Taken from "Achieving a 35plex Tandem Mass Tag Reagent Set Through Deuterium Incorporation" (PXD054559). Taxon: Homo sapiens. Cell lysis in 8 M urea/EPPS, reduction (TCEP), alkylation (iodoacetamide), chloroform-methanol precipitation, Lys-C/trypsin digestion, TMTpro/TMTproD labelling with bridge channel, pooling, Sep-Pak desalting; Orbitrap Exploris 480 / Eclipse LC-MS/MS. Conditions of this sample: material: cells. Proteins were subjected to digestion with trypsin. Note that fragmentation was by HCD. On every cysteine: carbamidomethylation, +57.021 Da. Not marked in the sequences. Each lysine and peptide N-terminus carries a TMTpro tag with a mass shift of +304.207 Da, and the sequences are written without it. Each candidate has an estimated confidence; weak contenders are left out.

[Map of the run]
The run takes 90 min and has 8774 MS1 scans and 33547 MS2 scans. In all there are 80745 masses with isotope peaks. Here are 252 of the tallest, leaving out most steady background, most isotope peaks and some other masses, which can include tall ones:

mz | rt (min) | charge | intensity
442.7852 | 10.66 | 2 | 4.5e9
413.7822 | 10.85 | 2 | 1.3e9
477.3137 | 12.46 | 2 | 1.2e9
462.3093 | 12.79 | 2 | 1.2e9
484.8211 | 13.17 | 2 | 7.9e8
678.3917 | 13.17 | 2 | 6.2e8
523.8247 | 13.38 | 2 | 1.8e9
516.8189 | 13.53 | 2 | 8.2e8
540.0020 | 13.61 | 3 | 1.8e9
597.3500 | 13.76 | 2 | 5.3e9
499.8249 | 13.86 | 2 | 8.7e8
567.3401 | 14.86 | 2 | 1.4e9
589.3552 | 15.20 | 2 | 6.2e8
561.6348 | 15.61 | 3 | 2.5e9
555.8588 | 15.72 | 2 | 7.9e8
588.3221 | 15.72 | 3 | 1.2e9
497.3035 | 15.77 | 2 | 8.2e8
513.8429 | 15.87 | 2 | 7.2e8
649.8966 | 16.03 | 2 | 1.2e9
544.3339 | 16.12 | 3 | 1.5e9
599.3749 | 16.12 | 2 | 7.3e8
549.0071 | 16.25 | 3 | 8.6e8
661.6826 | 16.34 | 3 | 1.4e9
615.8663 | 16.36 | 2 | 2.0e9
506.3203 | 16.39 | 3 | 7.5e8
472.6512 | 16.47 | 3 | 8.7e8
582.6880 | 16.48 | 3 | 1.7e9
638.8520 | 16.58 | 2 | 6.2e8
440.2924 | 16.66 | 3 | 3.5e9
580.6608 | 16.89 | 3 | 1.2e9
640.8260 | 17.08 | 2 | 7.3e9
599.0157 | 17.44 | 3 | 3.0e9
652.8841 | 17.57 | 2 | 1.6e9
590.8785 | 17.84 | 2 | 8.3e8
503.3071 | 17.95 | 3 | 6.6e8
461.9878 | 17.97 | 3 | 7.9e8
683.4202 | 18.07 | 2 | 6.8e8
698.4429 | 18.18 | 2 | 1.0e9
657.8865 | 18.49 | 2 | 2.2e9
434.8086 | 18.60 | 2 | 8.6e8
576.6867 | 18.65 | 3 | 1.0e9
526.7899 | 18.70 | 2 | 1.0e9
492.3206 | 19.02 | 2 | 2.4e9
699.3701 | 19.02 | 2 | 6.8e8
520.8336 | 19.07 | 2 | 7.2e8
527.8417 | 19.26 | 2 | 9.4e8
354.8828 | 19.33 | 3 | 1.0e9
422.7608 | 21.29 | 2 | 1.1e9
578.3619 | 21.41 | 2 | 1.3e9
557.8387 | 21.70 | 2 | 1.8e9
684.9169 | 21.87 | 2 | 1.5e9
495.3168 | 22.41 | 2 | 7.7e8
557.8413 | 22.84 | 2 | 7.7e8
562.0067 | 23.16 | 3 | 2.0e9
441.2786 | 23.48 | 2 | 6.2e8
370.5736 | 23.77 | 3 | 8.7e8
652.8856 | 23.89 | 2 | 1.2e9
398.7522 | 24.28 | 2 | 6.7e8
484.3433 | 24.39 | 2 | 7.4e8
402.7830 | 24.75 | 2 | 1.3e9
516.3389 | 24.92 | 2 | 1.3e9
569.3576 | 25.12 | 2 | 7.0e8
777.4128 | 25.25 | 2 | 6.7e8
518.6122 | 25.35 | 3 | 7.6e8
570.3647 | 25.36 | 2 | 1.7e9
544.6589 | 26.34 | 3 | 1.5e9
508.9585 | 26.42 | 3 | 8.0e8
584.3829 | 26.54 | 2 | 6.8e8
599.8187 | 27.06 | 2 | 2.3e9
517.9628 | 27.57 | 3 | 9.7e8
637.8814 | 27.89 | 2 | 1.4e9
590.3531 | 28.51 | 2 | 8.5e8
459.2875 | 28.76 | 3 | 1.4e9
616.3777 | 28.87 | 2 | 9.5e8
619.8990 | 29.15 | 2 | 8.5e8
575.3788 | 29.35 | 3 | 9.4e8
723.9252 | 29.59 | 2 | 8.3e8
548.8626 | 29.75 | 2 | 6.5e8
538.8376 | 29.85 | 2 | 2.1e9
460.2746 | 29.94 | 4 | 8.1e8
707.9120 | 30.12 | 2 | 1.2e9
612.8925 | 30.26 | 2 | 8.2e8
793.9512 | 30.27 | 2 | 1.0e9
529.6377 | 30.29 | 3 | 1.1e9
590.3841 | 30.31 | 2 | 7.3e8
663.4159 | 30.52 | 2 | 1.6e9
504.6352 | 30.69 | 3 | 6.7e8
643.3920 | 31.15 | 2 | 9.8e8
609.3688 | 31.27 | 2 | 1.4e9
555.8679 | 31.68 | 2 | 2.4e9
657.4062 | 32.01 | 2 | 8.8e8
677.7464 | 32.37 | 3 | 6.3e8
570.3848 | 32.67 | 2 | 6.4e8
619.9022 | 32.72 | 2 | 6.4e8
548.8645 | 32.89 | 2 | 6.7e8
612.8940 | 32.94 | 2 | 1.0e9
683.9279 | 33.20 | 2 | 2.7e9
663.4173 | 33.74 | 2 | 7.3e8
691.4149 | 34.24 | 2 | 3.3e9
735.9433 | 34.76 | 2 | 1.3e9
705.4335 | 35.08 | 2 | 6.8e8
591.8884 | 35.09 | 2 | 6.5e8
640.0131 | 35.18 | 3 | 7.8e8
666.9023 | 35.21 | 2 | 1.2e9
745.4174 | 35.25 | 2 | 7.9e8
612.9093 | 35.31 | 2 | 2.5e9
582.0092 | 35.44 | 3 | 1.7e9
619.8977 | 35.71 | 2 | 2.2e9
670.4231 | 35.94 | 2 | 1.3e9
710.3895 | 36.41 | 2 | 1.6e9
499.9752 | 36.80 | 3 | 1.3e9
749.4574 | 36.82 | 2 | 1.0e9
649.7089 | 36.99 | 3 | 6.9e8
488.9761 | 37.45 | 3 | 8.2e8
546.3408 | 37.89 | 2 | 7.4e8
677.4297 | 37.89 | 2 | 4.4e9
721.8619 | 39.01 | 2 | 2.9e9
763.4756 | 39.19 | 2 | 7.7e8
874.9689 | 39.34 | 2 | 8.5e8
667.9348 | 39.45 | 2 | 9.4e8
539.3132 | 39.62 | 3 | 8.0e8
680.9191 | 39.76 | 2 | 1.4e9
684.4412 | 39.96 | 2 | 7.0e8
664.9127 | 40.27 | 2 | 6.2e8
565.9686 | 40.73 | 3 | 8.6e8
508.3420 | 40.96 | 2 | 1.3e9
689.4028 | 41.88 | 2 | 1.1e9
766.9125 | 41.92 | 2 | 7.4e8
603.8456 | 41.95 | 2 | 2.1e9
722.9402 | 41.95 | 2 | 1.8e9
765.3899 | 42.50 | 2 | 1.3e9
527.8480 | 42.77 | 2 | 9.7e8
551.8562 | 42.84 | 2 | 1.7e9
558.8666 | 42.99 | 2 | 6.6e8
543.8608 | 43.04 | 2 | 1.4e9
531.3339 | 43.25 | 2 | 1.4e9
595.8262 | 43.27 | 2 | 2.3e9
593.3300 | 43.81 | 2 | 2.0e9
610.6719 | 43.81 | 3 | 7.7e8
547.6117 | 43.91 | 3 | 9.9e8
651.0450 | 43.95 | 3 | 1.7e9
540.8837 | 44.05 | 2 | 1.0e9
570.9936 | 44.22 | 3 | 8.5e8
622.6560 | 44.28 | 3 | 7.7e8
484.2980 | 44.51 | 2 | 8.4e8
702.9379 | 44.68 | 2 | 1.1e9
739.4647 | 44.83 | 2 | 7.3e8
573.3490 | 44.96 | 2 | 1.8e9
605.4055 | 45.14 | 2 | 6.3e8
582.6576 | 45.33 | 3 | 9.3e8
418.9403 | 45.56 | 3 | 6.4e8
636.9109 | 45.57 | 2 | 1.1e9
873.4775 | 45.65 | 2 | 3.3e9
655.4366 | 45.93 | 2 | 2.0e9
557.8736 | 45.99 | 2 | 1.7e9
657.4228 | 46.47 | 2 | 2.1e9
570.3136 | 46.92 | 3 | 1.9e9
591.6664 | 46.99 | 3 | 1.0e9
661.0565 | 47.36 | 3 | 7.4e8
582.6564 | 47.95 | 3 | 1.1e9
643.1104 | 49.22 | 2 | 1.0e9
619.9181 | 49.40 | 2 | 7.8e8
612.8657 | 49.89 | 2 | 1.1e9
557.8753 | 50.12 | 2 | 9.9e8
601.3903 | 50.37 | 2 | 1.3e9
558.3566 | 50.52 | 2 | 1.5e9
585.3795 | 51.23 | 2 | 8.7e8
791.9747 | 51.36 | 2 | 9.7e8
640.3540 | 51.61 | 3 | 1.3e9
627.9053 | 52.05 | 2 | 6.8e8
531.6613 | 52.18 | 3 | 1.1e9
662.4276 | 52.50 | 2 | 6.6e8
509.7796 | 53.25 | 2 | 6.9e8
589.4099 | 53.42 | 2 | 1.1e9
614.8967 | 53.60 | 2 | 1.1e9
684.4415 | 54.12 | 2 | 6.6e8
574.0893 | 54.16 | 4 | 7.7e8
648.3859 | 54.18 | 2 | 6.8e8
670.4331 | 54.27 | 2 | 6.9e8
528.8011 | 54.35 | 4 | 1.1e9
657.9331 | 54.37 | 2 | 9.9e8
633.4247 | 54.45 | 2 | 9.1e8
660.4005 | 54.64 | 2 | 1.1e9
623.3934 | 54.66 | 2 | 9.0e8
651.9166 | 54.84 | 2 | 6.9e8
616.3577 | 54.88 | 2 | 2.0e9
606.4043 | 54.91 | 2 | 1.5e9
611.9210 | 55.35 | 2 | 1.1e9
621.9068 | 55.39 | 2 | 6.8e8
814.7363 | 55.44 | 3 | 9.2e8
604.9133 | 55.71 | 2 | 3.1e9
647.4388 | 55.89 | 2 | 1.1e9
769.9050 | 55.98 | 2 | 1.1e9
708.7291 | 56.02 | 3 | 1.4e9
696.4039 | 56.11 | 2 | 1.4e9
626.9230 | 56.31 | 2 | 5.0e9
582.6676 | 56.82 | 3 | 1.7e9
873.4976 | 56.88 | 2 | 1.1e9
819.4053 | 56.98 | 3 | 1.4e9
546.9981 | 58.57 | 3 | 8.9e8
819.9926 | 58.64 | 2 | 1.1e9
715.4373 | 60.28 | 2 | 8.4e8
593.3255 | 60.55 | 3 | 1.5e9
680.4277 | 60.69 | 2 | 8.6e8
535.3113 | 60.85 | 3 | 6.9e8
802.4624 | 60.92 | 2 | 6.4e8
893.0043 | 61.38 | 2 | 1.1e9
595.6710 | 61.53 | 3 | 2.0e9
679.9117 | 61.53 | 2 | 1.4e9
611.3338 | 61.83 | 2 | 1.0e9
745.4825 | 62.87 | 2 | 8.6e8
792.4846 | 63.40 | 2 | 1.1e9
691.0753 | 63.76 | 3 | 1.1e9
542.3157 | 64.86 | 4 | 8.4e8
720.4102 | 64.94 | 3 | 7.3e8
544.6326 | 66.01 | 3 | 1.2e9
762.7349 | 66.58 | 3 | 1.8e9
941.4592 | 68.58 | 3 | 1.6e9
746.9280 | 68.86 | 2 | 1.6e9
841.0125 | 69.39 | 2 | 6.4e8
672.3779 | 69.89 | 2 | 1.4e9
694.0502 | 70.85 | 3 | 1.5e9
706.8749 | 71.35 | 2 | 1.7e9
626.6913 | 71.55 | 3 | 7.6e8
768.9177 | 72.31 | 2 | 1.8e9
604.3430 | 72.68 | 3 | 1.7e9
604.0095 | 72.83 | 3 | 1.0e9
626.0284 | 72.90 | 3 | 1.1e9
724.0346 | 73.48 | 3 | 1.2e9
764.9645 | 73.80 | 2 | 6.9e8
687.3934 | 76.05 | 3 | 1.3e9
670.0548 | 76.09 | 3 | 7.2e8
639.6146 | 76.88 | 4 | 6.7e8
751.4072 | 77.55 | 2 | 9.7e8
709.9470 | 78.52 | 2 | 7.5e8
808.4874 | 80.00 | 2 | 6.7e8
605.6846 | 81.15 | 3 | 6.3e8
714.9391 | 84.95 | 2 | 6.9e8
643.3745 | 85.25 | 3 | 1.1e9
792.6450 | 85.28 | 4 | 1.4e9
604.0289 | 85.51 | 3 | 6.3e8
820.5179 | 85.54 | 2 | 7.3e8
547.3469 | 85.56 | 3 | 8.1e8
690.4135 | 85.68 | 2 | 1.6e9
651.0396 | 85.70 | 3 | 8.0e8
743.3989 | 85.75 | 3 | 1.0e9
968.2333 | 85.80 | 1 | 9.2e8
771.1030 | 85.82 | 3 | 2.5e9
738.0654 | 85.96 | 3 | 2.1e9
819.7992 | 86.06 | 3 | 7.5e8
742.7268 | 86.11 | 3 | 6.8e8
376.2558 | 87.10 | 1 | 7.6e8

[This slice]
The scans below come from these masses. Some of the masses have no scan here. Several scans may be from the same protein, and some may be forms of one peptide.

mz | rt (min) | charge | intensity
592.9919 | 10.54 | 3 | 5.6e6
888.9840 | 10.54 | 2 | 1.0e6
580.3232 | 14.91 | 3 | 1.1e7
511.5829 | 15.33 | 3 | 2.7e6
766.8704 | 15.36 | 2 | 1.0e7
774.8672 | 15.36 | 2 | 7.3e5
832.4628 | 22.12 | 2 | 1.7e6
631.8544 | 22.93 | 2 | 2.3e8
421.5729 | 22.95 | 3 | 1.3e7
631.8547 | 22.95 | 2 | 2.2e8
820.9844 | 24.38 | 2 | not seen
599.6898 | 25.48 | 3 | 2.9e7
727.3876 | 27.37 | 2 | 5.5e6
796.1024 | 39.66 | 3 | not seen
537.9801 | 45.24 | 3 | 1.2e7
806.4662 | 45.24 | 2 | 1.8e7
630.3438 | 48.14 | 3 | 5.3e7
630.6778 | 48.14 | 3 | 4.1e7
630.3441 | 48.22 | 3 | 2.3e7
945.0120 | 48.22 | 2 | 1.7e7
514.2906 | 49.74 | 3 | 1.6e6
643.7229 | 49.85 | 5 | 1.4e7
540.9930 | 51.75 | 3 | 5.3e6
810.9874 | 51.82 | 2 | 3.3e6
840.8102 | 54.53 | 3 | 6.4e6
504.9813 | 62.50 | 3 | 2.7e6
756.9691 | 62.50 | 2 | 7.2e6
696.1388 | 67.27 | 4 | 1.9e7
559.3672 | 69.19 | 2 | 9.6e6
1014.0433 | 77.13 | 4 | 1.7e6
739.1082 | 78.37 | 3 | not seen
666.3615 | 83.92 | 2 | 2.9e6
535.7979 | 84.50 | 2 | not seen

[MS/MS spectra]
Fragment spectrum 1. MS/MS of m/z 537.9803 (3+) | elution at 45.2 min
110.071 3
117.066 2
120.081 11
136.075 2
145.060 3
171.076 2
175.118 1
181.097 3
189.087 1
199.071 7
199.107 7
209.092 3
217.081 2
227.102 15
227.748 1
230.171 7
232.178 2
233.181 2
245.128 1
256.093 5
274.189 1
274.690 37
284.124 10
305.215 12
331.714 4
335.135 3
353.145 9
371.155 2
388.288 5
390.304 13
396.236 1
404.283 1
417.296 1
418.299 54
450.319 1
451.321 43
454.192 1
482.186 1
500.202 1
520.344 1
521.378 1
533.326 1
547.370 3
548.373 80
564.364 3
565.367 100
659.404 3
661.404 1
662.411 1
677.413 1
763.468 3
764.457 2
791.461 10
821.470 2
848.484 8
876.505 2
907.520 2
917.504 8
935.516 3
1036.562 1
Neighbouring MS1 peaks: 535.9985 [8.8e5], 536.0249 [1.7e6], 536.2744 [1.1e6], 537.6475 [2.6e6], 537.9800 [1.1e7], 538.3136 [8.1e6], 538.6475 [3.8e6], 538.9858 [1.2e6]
Best match: IFPEGSEPK (99%)
Fragment ions: y1 (451.321), y2 (548.373), y2++ (274.690), y3 (677.413), y5 (821.470), b1 (418.299), b2 (565.367), b4 (791.461), b5 (848.484), b6 (935.516), y3-H2O (659.404), b6-H2O (917.504), a1 (390.304), a4 (763.468), a6 (907.520), internal-GS-CO (117.066), internal-GS (145.060), internal-SE-CO (189.087), internal-SE-H2O (199.071), internal-PE-CO (199.107), internal-PE-H2O (209.092), internal-SE (217.081), internal-PE (227.102), internal-FP (245.128), internal-PEG (284.124), internal-PEGS (371.155), internal-PEGSE (500.202), imm F (120.081), whole tag (305.215)

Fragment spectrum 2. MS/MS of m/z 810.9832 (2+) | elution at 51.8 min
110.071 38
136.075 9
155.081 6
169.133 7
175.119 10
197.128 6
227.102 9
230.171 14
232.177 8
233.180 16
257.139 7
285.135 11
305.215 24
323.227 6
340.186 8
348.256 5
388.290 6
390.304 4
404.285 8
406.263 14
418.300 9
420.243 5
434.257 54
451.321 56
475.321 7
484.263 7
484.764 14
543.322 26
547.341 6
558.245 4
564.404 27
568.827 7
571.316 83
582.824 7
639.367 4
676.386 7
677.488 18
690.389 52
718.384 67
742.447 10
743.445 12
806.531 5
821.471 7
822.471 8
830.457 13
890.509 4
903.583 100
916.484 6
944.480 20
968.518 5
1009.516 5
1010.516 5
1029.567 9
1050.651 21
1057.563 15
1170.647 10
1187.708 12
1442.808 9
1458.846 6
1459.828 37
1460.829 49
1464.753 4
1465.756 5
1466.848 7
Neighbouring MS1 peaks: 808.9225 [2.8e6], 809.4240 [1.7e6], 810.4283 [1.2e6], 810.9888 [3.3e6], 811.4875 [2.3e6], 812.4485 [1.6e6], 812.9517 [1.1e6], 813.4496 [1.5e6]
Best match: EHFPEILK (99%)
Fragment ions: y1 (451.321), y2 (564.404), y3 (677.488), y4 (806.531), y5 (903.583), y6 (1050.651), y7 (1187.708), b1 (434.257), b2 (571.316), b3 (718.384), b5 (944.480), b6 (1057.563), b7 (1170.647), a1 (406.263), a2 (543.322), a3 (690.389), a5 (916.484), a6 (1029.567), internal-PE (227.102), internal-HF-CO (257.139), internal-HF (285.135), internal-PEI (340.186), imm H (110.071), whole tag (305.215)

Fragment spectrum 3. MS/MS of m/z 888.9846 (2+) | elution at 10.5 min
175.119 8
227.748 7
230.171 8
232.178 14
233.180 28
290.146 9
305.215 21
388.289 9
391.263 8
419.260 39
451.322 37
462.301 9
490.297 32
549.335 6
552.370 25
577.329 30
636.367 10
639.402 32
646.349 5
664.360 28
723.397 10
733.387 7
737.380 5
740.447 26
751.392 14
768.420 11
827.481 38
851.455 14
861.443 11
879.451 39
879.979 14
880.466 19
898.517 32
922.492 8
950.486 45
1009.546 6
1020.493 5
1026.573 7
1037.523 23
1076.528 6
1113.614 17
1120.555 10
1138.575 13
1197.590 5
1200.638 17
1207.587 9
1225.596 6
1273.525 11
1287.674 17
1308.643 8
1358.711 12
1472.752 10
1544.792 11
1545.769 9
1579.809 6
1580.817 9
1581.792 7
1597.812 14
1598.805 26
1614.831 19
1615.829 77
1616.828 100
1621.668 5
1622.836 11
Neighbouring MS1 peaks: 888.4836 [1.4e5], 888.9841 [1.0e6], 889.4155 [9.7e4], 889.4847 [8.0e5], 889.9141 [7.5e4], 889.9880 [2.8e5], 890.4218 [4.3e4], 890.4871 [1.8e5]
Best match: NASSSQASTSTK (99%)
Fragment ions: y1 (451.322), y2 (552.370), y3 (639.402), y4 (740.447), y5 (827.481), y6 (898.517), y7 (1026.573), y8 (1113.614), y9 (1200.638), y10 (1287.674), y11 (1358.711), b1 (419.260), b2 (490.297), b3 (577.329), b4 (664.360), b5 (751.392), b6 (879.451), b7 (950.486), b8 (1037.523), b9 (1138.575), b10 (1225.596), y7-NH3 (1009.546), b4-H2O (646.349), b5-H2O (733.387), b6-H2O (861.443), b8-NH3 (1020.493), b9-H2O (1120.555), b10-H2O (1207.587), b11-H2O (1308.643), a1 (391.263), a2 (462.301), a3 (549.335), a4 (636.367), a5 (723.397), a6 (851.455), a7 (922.492), p-H2O++ (879.979), p-NH3++ (880.466), whole tag (305.215)

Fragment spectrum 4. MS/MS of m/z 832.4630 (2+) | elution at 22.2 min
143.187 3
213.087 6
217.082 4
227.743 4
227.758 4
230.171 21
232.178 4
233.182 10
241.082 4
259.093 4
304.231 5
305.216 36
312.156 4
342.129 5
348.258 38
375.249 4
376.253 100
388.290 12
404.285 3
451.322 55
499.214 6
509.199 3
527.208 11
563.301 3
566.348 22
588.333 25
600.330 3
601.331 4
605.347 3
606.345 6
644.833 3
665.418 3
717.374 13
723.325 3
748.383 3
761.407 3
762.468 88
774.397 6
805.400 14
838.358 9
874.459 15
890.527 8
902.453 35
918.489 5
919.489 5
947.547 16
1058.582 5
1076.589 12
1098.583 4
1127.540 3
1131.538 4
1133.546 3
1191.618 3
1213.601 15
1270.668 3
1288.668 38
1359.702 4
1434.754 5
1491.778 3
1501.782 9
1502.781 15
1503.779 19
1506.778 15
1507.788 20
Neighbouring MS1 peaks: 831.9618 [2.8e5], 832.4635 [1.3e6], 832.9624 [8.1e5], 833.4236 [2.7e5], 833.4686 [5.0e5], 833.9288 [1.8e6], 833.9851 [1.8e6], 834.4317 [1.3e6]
Best match: APDEGGAPVDK (99%)
Fragment ions: y1 (451.322), y2 (566.348), y3 (665.418), y4 (762.468), y6 (890.527), y7 (947.547), y8 (1076.589), y9 (1191.618), y10 (1288.668), y10++ (644.833), b1 (376.253), b3 (588.333), b4 (717.374), b5 (774.397), b7 (902.453), b9 (1098.583), b10 (1213.601), y8-H2O (1058.582), y10-H2O (1270.668), a1 (348.258), a7 (874.459), internal-PD (213.087), internal-PVD (312.156), internal-PDE (342.129), internal-PDEGGA (527.208), whole tag (305.216)

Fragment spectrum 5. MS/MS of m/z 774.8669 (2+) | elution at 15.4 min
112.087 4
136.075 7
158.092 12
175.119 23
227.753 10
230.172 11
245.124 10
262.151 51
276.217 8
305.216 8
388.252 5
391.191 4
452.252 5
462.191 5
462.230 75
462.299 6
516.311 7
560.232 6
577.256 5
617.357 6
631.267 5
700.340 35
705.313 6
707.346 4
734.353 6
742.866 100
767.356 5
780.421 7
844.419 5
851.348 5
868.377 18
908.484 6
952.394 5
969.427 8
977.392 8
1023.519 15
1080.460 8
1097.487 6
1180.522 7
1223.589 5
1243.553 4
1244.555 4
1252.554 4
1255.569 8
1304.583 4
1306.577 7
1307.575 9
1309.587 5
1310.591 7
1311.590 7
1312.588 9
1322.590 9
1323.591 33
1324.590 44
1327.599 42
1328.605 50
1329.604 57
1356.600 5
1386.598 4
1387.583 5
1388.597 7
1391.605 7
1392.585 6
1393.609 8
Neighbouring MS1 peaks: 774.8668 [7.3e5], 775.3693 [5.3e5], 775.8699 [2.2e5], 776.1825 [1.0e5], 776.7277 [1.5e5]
Best match: M(ox)QTYQDAESR (99%)
Fragment ions: y1 (175.119), y2 (262.151), y3 (391.191), y4 (462.230), y5 (577.256), y6 (705.313), y7 (868.377), y8 (969.427), y9 (1097.487), b1 (452.252), b4 (844.419), y1-NH3 (158.092), y2-NH3 (245.124), y5-NH3 (560.232), y7-NH3 (851.348), y8-NH3 (952.394), y9-NH3 (1080.460), b2-CH4SO (516.311), b3-CH4SO (617.357), b4-CH4SO (780.421), b5-CH4SO (908.484), b8-CH4SO (1223.589), b9-H2O (1356.600), p-CH4SO++ (742.866), imm R-NH3 (112.087), imm Y (136.075), whole tag (305.216)

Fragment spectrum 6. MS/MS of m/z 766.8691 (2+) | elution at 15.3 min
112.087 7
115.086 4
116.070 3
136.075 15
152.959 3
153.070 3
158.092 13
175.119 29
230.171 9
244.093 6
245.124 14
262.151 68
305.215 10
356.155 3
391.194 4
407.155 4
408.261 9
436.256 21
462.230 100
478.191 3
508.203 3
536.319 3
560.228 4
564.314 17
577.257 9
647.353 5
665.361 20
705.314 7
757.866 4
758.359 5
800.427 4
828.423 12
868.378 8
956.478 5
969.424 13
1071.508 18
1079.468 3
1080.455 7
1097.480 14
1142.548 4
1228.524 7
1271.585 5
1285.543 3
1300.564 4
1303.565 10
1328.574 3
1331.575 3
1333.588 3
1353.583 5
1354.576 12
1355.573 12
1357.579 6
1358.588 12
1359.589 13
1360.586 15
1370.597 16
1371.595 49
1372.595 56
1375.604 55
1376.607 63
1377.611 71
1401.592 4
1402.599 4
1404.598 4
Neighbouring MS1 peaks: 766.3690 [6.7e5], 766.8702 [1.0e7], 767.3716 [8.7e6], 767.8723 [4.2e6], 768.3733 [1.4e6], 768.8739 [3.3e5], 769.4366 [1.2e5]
Compared with scan 5, the neutral mass is about 16.00 Da lighter. Recurring here: scan 5's y2, y3, y4, y5, y6, y7, y8 and y9. Shifted by that mass: scan 5's b1 to 436.256, b4 to 828.423.
Best match: MQTYQDAESR (99%)
Fragment ions: y1 (175.119), y2 (262.151), y3 (391.194), y4 (462.230), y5 (577.257), y6 (705.314), y7 (868.378), y8 (969.424), y9 (1097.480), b1 (436.256), b2 (564.314), b3 (665.361), b4 (828.423), b5 (956.478), b6 (1071.508), b7 (1142.548), b8 (1271.585), y1-NH3 (158.092), y2-NH3 (245.124), y5-NH3 (560.228), y9-H2O (1079.468), y9-NH3 (1080.455), b3-H2O (647.353), a1 (408.261), a2 (536.319), a4 (800.427), p-H2O++ (757.866), p-NH3++ (758.359), internal-QD (244.093), internal-YQD (407.155), internal-YQDA (478.191), internal-TYQD (508.203), imm R-NH3 (112.087), imm Y (136.075), whole tag (305.215)

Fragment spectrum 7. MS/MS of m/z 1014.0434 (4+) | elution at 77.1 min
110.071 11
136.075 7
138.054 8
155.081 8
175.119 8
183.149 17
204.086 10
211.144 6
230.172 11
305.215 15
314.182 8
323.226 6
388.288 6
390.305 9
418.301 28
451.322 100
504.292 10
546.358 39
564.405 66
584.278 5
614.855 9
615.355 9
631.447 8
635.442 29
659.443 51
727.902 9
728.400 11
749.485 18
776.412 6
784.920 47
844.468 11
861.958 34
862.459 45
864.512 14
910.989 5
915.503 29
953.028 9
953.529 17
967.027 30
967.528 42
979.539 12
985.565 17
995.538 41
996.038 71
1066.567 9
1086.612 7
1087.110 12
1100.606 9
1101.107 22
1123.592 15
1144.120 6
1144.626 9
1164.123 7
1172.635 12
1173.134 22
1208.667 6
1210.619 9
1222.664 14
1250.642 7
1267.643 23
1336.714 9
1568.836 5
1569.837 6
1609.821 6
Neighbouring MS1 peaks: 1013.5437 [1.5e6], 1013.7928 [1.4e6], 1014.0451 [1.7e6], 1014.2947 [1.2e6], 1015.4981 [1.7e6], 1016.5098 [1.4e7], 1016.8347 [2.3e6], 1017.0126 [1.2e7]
Best match: IQIPNDSRPENPGPLGPISGVGGGGLGSGSDDNALK picked at isotope +2 (99%)
Fragment ions: y1 (451.322), y2 (564.405), y3 (635.442), y4 (749.485), y5 (864.512), y6 (979.539), y7 (1066.567), y8 (1123.592), y9 (1210.619), y10 (1267.643), b1 (418.301), b2 (546.358), b3 (659.443), b6 (985.565), b8++ (614.855), b10++ (727.902), b11 (1568.836), b11++ (784.920), b13++ (861.958), b15++ (967.027), b16++ (995.538), b18++ (1100.606), b19++ (1144.120), b20++ (1172.635), b20-NH3++ (1164.123), a1 (390.305), a3 (631.447), internal-PG (155.081), internal-IP-CO (183.149), internal-IP (211.144), whole tag (305.215), b8++ iso1 (615.355), b10++ iso1 (728.400), b13++ iso1 (862.459), b15++ iso1 (967.528), b16++ iso1 (996.038), b18++ iso1 (1101.107), b19++ iso1 (1144.626), b20++ iso1 (1173.134), b11 iso1 (1569.837)

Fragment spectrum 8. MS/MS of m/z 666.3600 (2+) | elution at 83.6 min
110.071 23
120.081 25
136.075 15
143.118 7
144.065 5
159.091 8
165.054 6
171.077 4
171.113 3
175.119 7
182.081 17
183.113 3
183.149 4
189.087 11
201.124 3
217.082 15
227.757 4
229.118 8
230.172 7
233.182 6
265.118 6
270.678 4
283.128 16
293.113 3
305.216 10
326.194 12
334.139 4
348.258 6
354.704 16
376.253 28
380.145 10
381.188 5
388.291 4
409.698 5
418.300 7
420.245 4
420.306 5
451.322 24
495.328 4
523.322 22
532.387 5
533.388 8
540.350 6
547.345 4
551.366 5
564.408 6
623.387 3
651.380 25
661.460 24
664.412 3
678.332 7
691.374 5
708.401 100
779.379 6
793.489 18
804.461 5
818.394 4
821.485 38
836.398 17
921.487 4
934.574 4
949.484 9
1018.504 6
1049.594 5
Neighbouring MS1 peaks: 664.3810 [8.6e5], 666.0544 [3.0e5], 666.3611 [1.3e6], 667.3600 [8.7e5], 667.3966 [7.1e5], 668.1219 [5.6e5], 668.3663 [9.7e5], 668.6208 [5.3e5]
Best match: AFQGLLDTY (99%)
Fragment ions: y1 (182.081), y2 (283.128), b1 (376.253), b2 (523.322), b3 (651.380), b4 (708.401), b5 (821.485), b6 (934.574), b7 (1049.594), y2-H2O (265.118), y3-H2O (380.145), b4-NH3 (691.374), b5-NH3 (804.461), a1 (348.258), a2 (495.328), a3 (623.387), a5 (793.489), internal-GL-CO (143.118), internal-GL (171.113), internal-DT-CO (189.087), internal-LD-CO (201.124), internal-DT (217.082), internal-LD (229.118), imm F (120.081), imm Y (136.075), whole tag (305.216)

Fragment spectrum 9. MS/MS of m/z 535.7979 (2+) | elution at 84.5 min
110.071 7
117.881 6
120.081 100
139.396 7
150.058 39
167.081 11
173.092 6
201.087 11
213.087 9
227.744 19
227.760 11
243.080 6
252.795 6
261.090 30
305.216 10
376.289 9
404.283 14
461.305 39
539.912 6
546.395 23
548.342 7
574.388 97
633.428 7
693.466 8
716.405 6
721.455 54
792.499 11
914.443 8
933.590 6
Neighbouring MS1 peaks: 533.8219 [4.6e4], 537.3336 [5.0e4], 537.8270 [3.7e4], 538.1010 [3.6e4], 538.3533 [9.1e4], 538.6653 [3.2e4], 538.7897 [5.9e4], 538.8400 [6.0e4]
Best match: VGLFAEM (99%)
Fragment ions: y1 (150.058), b1 (404.283), b2 (461.305), b3 (574.388), b4 (721.455), b5 (792.499), y2-H2O (261.090), a1 (376.289), a3 (546.395), a4 (693.466), internal-AE-CO (173.092), internal-AE (201.087), imm F (120.081), whole tag (305.216)

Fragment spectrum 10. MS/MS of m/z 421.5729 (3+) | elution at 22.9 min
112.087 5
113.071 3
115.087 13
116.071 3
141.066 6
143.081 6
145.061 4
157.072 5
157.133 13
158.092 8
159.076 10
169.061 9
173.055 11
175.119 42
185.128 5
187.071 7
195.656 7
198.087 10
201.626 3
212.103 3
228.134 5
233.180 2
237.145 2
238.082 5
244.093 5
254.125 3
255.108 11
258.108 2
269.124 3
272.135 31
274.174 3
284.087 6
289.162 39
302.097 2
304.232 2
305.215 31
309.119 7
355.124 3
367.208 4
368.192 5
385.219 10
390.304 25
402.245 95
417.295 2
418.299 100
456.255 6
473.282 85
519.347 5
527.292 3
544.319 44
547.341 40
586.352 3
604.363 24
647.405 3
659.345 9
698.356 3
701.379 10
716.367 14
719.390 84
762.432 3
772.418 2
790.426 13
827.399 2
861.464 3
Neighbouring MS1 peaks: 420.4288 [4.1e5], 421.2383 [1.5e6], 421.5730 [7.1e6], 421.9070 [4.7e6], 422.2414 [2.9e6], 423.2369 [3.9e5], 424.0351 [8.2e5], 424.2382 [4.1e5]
Best match: LEGDAALNR (99%)
Fragment ions: y1 (175.119), y2 (289.162), y3 (402.245), y3++ (201.626), y4 (473.282), y4++ (237.145), y5 (544.319), y6 (659.345), y7 (716.367), b1 (418.299), b2 (547.341), b3 (604.363), b4 (719.390), b5 (790.426), b6 (861.464), y1-NH3 (158.092), y2-NH3 (272.135), y3-NH3 (385.219), y4-NH3 (456.255), y5-NH3 (527.292), y7-H2O (698.356), y8-H2O (827.399), b3-H2O (586.352), b4-H2O (701.379), b5-H2O (772.418), a1 (390.304), a2 (519.347), a5 (762.432), internal-AA-CO (115.087), internal-AA (143.081), internal-GD-CO (145.061), internal-AL-CO (157.133), internal-EG-CO (159.076), internal-EG-H2O (169.061), internal-GD (173.055), internal-AL (185.128), internal-EG (187.071), internal-LN (228.134), internal-GDA (244.093), internal-DAA (258.108), internal-EGD-H2O (284.087), internal-EGD (302.097), imm R-NH3 (112.087), whole tag (305.215)

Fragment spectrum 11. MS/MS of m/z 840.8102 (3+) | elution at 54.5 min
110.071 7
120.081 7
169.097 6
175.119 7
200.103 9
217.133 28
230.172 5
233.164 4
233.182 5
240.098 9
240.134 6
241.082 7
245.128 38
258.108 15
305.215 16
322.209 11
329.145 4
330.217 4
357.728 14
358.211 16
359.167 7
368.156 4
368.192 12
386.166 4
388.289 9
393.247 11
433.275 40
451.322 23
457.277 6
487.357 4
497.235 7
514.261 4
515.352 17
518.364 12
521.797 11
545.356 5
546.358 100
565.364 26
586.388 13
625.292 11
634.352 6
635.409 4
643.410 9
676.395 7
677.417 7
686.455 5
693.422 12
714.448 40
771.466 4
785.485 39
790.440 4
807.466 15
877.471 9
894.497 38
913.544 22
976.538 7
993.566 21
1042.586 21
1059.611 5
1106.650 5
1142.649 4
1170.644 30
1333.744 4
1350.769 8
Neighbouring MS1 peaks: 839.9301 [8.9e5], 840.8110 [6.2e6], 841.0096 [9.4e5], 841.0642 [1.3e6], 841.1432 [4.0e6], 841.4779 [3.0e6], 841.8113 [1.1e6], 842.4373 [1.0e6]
Best match: QIPAAQEQPFIVSNQNK (99%)
Fragment ions: y1 (451.322), y2 (565.364), y3 (693.422), y4 (807.466), y5 (894.497), y6 (993.566), y7 (1106.650), y9 (1350.769), b1 (433.275), b2 (546.358), b3 (643.410), b4 (714.448), b5 (785.485), b6 (913.544), b7 (1042.586), b8 (1170.644), y3-NH3 (676.395), y4-NH3 (790.440), y5-NH3 (877.471), y6-NH3 (976.538), y9-NH3 (1333.744), a2 (518.364), a4 (686.455), a8 (1142.649), internal-PA (169.097), internal-AQ (200.103), internal-PF-CO (217.133), internal-QE-H2O (240.098), internal-PAA (240.134), internal-PF (245.128), internal-QE (258.108), internal-AQE (329.145), internal-PFI (358.211), internal-QEQ-H2O (368.156), internal-PAAQ (368.192), internal-QEQ (386.166), internal-PAAQE (497.235), internal-PAAQEQ (625.292), imm F (120.081), whole tag (305.215)

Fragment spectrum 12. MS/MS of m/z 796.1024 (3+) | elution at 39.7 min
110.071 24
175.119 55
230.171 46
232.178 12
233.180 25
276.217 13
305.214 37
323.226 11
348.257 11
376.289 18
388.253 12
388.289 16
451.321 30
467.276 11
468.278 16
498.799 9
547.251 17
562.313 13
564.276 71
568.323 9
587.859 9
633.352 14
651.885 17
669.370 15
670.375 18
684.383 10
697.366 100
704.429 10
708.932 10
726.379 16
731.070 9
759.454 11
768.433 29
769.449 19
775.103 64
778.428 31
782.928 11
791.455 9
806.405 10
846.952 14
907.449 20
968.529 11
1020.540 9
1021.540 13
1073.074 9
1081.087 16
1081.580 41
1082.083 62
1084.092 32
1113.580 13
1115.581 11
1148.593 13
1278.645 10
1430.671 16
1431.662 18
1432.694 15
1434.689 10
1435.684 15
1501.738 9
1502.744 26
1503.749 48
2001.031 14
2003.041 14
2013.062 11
Best match: M(ox)KPQEQLTLEPYER (99%)
Fragment ions: y1 (175.119), y4 (564.276), y6 (806.405), y7 (907.449), y8 (1020.540), y9 (1148.593), y12 (1502.744), y4-NH3 (547.251), whole tag (305.214), y12 iso1 (1503.749)

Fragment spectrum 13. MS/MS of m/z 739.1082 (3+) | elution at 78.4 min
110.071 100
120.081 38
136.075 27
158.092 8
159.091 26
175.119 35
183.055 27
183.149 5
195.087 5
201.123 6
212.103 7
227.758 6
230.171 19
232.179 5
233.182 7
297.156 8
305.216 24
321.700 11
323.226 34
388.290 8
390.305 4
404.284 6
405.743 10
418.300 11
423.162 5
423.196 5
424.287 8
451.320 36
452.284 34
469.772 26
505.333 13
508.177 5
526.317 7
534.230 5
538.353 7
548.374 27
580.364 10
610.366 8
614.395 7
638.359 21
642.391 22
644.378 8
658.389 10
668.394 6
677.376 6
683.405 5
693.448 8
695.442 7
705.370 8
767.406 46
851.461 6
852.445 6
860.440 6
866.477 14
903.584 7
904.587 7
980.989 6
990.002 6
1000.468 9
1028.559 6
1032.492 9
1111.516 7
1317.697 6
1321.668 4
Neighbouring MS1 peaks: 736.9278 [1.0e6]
Best match: SLHPAQIFNPLLEK (99%)
Fragment ions: y1 (451.320), y2 (580.364), y3 (693.448), y5 (903.584), b2 (505.333), b3 (642.391), b3++ (321.700), b5++ (405.743), b6++ (469.772), b7++ (526.317), a3 (614.395), internal-PAQ (297.156), imm H (110.071), imm F (120.081), whole tag (305.216), y5 iso1 (904.587)

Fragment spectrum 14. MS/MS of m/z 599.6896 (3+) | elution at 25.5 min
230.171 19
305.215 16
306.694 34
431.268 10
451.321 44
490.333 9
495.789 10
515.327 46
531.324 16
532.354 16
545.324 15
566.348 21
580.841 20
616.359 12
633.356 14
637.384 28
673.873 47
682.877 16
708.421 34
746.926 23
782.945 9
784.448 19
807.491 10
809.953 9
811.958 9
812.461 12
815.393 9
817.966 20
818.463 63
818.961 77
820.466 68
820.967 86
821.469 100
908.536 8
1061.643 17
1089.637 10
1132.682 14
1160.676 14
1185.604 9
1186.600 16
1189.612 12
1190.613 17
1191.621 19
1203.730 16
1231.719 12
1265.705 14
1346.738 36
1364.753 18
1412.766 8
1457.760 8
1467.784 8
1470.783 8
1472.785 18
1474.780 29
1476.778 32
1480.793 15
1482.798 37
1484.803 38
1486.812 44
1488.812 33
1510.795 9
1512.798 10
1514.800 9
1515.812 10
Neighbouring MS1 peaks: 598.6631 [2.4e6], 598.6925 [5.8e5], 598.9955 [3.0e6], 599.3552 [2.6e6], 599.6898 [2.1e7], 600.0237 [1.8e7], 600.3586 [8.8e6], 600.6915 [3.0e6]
Best match: ARPPYTVAADK (99%)
Fragment ions: y1 (451.321), y2 (566.348), y3 (637.384), y4 (708.421), y5 (807.491), y6 (908.536), y9 (1265.705), y9++ (633.356), b2 (532.354), b6++ (495.789), b7 (1089.637), b7++ (545.324), b8 (1160.676), b8++ (580.841), b9 (1231.719), b9++ (616.359), b10 (1346.738), b10++ (673.873), b2-NH3 (515.327), b3-NH3++ (306.694), a7 (1061.643), a8 (1132.682), whole tag (305.215)

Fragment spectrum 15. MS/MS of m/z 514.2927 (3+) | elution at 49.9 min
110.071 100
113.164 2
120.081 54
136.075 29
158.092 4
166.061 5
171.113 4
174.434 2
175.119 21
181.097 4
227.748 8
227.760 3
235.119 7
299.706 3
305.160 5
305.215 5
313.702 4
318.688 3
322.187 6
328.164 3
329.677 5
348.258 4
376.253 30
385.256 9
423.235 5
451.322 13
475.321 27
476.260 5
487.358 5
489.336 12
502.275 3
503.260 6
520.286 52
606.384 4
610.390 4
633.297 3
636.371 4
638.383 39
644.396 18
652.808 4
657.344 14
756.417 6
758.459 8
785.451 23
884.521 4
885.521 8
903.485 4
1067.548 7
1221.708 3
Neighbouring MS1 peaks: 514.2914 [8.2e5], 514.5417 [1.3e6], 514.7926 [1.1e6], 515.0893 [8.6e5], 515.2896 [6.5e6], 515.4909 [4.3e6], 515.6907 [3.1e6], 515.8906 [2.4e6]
Best match: AVYFVHPTFR (99%)
Fragment ions: y1 (175.119), y2 (322.187), y3 (423.235), y4 (520.286), y5 (657.344), y6 (756.417), y7 (903.485), b1 (376.253), b2 (475.321), b3 (638.383), b4 (785.451), b5 (884.521), y1-NH3 (158.092), y2-NH3 (305.160), y4-H2O (502.275), y4-NH3 (503.260), a1 (348.258), a3 (610.390), internal-HP (235.119), imm H (110.071), imm F (120.081), imm Y (136.075), whole tag (305.215)

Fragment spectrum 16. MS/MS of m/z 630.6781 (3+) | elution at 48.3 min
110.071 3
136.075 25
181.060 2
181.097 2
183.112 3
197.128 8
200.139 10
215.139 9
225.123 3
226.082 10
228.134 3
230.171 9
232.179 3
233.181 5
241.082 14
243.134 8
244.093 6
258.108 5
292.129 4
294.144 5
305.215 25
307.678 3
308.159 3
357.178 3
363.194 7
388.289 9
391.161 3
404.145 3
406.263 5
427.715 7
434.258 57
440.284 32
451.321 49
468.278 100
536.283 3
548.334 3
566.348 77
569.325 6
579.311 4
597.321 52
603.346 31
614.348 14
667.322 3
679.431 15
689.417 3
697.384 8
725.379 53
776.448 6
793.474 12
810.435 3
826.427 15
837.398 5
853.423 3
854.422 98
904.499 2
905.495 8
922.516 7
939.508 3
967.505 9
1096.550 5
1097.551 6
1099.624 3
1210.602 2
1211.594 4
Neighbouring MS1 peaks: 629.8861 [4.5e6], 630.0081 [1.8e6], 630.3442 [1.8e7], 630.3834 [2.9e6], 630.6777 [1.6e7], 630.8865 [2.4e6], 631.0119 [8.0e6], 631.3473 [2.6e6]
Best match: EYQEIENLDK picked at isotope +1 (99%)
Fragment ions: y1 (451.321), y2 (566.348), y3 (679.431), y4 (793.474), y5 (922.516), b1 (434.258), b2 (597.321), b3 (725.379), b4 (854.422), b5 (967.505), b6 (1096.550), b7 (1210.602), y2-H2O (548.334), y4-NH3 (776.448), y5-H2O (904.499), y5-NH3 (905.495), b2-H2O (579.311), b4-NH3 (837.398), a1 (406.263), a2 (569.325), a3 (697.384), a4 (826.427), a5 (939.508), internal-NL-CO (200.139), internal-EI-CO (215.139), internal-EI-H2O (225.123), internal-EN-H2O (226.082), internal-NL (228.134), internal-EI (243.134), internal-EN (244.093), internal-QE (258.108), internal-YQ (292.129), internal-IEN (357.178), imm Y (136.075), whole tag (305.215), b6 iso1 (1097.551)

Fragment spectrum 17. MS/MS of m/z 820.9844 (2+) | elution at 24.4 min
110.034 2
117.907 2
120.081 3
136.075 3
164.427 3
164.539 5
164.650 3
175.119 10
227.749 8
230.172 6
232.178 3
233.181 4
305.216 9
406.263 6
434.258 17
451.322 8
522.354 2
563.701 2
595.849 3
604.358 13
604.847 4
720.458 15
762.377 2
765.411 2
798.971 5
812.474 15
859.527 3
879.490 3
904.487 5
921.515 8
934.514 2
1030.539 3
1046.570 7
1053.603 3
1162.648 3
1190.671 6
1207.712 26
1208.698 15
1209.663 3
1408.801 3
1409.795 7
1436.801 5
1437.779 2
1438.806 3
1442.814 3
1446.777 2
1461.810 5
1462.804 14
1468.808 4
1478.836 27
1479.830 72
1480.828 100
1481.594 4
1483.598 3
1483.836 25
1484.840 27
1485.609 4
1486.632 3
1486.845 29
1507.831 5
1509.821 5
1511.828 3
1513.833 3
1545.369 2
Best match: EPSFRPTAK (95%)
Fragment ions: y1 (451.322), y2 (522.354), y4 (720.458), y8 (1207.712), y8++ (604.358), b1 (434.258), b4 (765.411), b5 (921.515), b8 (1190.671), y5-NH3 (859.527), y8-NH3++ (595.849), b5-NH3 (904.487), a1 (406.263), a8 (1162.648), p-NH3++ (812.474), imm F (120.081), whole tag (305.216)

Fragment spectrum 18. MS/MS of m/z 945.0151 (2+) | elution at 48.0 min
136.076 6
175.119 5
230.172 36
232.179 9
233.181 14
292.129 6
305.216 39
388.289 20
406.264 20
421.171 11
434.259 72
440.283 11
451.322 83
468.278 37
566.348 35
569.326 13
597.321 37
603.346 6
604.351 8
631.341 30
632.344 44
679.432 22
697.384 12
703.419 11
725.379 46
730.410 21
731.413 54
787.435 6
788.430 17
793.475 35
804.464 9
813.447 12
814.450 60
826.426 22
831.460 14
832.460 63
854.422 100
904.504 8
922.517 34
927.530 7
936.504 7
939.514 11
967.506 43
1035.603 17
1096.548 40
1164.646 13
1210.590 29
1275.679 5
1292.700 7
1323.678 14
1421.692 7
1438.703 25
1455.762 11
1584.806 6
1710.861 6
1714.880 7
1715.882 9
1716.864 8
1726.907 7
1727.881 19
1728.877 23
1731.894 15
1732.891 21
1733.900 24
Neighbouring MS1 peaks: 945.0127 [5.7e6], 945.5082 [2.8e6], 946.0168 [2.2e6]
Best match: EYQEIENLDK (99%)
Fragment ions: y1 (451.322), y2 (566.348), y3 (679.432), y4 (793.475), y5 (922.517), y6 (1035.603), y7 (1164.646), y8 (1292.700), y9 (1455.762), b1 (434.259), b2 (597.321), b3 (725.379), b4 (854.422), b5 (967.506), b6 (1096.548), b7 (1210.590), b8 (1323.678), b9 (1438.703), y5-H2O (904.504), y8-NH3 (1275.679), a1 (406.264), a2 (569.326), a3 (697.384), a4 (826.426), a5 (939.514), p-NH3++ (936.504), internal-YQ (292.129), internal-YQE (421.171), imm Y (136.076), whole tag (305.216)

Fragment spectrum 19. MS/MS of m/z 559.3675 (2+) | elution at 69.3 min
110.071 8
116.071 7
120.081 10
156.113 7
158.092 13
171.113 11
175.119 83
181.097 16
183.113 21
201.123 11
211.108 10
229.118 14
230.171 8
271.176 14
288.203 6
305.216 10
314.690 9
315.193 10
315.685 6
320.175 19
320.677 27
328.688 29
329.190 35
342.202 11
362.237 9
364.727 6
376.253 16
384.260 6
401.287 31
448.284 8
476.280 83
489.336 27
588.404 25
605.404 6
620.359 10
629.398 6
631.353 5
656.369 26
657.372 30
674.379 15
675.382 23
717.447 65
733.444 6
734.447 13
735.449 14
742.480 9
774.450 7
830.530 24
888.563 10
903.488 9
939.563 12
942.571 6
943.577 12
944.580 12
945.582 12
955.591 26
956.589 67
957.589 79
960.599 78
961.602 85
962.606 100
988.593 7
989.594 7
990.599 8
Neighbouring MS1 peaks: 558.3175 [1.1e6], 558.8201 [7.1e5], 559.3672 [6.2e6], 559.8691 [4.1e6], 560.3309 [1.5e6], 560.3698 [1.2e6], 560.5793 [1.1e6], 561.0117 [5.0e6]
Best match: ALVELLR (98%)
Fragment ions: y1 (175.119), y2 (288.203), y3 (401.287), y5 (629.398), y6 (742.480), b1 (376.253), b2 (489.336), b3 (588.404), b4 (717.447), b5 (830.530), y1-NH3 (158.092), y2-NH3 (271.176), y3-NH3 (384.260), internal-LVE (342.202), whole tag (305.216)

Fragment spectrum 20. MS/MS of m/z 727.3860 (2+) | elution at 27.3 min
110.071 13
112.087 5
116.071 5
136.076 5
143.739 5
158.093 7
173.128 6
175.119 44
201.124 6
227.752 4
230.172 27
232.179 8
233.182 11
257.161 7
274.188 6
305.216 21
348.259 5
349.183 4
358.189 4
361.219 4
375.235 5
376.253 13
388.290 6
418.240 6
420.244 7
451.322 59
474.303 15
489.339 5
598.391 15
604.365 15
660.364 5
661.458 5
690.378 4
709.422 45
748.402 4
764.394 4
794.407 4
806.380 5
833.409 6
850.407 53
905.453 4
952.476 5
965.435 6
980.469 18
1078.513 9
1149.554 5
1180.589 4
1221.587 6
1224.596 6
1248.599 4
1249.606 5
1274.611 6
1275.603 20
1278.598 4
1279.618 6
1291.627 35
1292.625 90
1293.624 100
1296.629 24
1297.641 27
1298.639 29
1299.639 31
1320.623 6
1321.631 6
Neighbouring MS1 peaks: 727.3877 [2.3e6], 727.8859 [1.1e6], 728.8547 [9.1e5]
Best match: ALDCSEVTVR (99%)
Fragment ions: y1 (175.119), y2 (274.188), y3 (375.235), y4 (474.303), y6 (690.378), y7 (850.407), y8 (965.435), y9 (1078.513), b1 (376.253), b2 (489.339), b3 (604.365), b4 (764.394), b6 (980.469), b8 (1180.589), y1-NH3 (158.093), y2-NH3 (257.161), b5-H2O (833.409), a1 (348.259), a6 (952.476), imm R-NH3 (112.087), whole tag (305.216)

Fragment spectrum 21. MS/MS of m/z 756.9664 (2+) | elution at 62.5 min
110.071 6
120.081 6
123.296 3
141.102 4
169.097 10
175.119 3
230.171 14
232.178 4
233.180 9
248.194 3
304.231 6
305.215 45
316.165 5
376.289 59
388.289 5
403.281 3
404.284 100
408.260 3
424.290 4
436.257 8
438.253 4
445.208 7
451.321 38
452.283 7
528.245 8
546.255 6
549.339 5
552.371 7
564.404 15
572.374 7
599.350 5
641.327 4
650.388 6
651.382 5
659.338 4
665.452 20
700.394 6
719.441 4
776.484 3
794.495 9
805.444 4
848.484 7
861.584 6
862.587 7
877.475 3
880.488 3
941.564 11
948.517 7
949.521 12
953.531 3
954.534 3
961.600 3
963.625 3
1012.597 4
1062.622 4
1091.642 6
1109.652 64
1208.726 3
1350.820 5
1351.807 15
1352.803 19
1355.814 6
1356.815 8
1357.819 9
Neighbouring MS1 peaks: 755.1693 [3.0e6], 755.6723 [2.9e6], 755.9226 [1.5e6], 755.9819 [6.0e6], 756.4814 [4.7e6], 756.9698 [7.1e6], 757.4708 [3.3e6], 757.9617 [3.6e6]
Best match: VPAFETLK (99%)
Fragment ions: y1 (451.321), y2 (564.404), y3 (665.452), y4 (794.495), y5 (941.564), y6 (1012.597), y7 (1109.652), b1 (404.284), b3 (572.374), b4 (719.441), b5 (848.484), b7 (1062.622), y4-H2O (776.484), y7-H2O (1091.642), a1 (376.289), internal-PA-CO (141.102), internal-PA (169.097), internal-PAF (316.165), internal-PAFE (445.208), internal-PAFET (546.255), internal-PAFETL (659.338), imm F (120.081), whole tag (305.215)

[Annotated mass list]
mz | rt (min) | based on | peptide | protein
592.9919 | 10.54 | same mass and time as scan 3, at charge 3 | NASSSQASTSTK | MAGEB2
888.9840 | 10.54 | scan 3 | NASSSQASTSTK | MAGEB2
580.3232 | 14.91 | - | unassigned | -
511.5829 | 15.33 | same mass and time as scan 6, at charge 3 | MQTYQDAESR | NT5DC2
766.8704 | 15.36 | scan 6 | MQTYQDAESR | NT5DC2
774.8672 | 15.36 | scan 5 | M(ox)QTYQDAESR | NT5DC2
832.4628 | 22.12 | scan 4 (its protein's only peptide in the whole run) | APDEGGAPVDK | WDR81 (rests on one peptide)
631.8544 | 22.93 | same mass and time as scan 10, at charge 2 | LEGDAALNR | SUGT1
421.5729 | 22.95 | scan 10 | LEGDAALNR | SUGT1
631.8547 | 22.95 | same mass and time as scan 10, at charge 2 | LEGDAALNR | SUGT1
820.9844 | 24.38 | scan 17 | EPSFRPTAK | STK24
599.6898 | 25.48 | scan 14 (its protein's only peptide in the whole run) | ARPPYTVAADK | ANKZF1 (rests on one peptide)
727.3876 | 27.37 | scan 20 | ALDCSEVTVR | NAPRT
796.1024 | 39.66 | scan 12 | M(ox)KPQEQLTLEPYER | FBL
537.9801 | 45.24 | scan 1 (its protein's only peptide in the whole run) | IFPEGSEPK | OTUB1 (rests on one peptide)
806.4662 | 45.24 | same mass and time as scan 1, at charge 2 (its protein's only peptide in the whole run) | IFPEGSEPK | OTUB1 (rests on one peptide)
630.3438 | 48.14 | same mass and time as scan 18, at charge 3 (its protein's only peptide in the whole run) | EYQEIENLDK | ASDURF (rests on one peptide)
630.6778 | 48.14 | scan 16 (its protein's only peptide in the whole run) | EYQEIENLDK picked at isotope +1 | ASDURF (rests on one peptide)
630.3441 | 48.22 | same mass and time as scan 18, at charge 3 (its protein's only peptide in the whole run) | EYQEIENLDK | ASDURF (rests on one peptide)
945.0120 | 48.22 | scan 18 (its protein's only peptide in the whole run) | EYQEIENLDK | ASDURF (rests on one peptide)
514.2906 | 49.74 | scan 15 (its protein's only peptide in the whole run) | AVYFVHPTFR | GDAP2 (rests on one peptide)
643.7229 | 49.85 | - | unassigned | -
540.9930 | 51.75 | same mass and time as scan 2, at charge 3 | EHFPEILK | MAGEB2
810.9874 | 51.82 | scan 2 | EHFPEILK | MAGEB2
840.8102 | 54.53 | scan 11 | QIPAAQEQPFIVSNQNK | ITGA2
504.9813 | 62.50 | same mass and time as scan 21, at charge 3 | VPAFETLK | FOXRED1
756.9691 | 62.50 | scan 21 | VPAFETLK | FOXRED1
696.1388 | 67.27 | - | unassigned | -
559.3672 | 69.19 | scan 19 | ALVELLR | ARHGEF2
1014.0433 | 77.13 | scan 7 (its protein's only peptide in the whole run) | IQIPNDSRPENPGPLGPISGVGGGGLGSGSDDNALK picked at isotope +2 | WDR81 (rests on one peptide)
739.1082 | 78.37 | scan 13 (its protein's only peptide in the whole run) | SLHPAQIFNPLLEK | SEL1L3 (rests on one peptide)
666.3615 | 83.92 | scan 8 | AFQGLLDTY | NAPRT
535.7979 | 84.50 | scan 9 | VGLFAEM | ARHGEF2

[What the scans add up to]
- Scans 2 and 3: 2 peptides of Melanoma-associated antigen B2 (MAGEB2, O15479). These scans cover residues 93-104 and 147-154 of its 319 residues.
- Scans 4 and 7: 2 peptides of WD repeat-containing protein 81 (WDR81, Q562E7). These scans cover residues 1124-1134 and 1568-1603 of its 1941 residues.
- Scans 8 and 20: 2 peptides of Nicotinate phosphoribosyltransferase (NAPRT, Q6XQN6). These scans cover residues 98-107 and 282-290 of its 538 residues.
- Scans 9 and 19: 2 peptides of Rho guanine nucleotide exchange factor 2 (ARHGEF2, Q92974). These scans cover residues 603-609 and 612-618 of its 986 residues.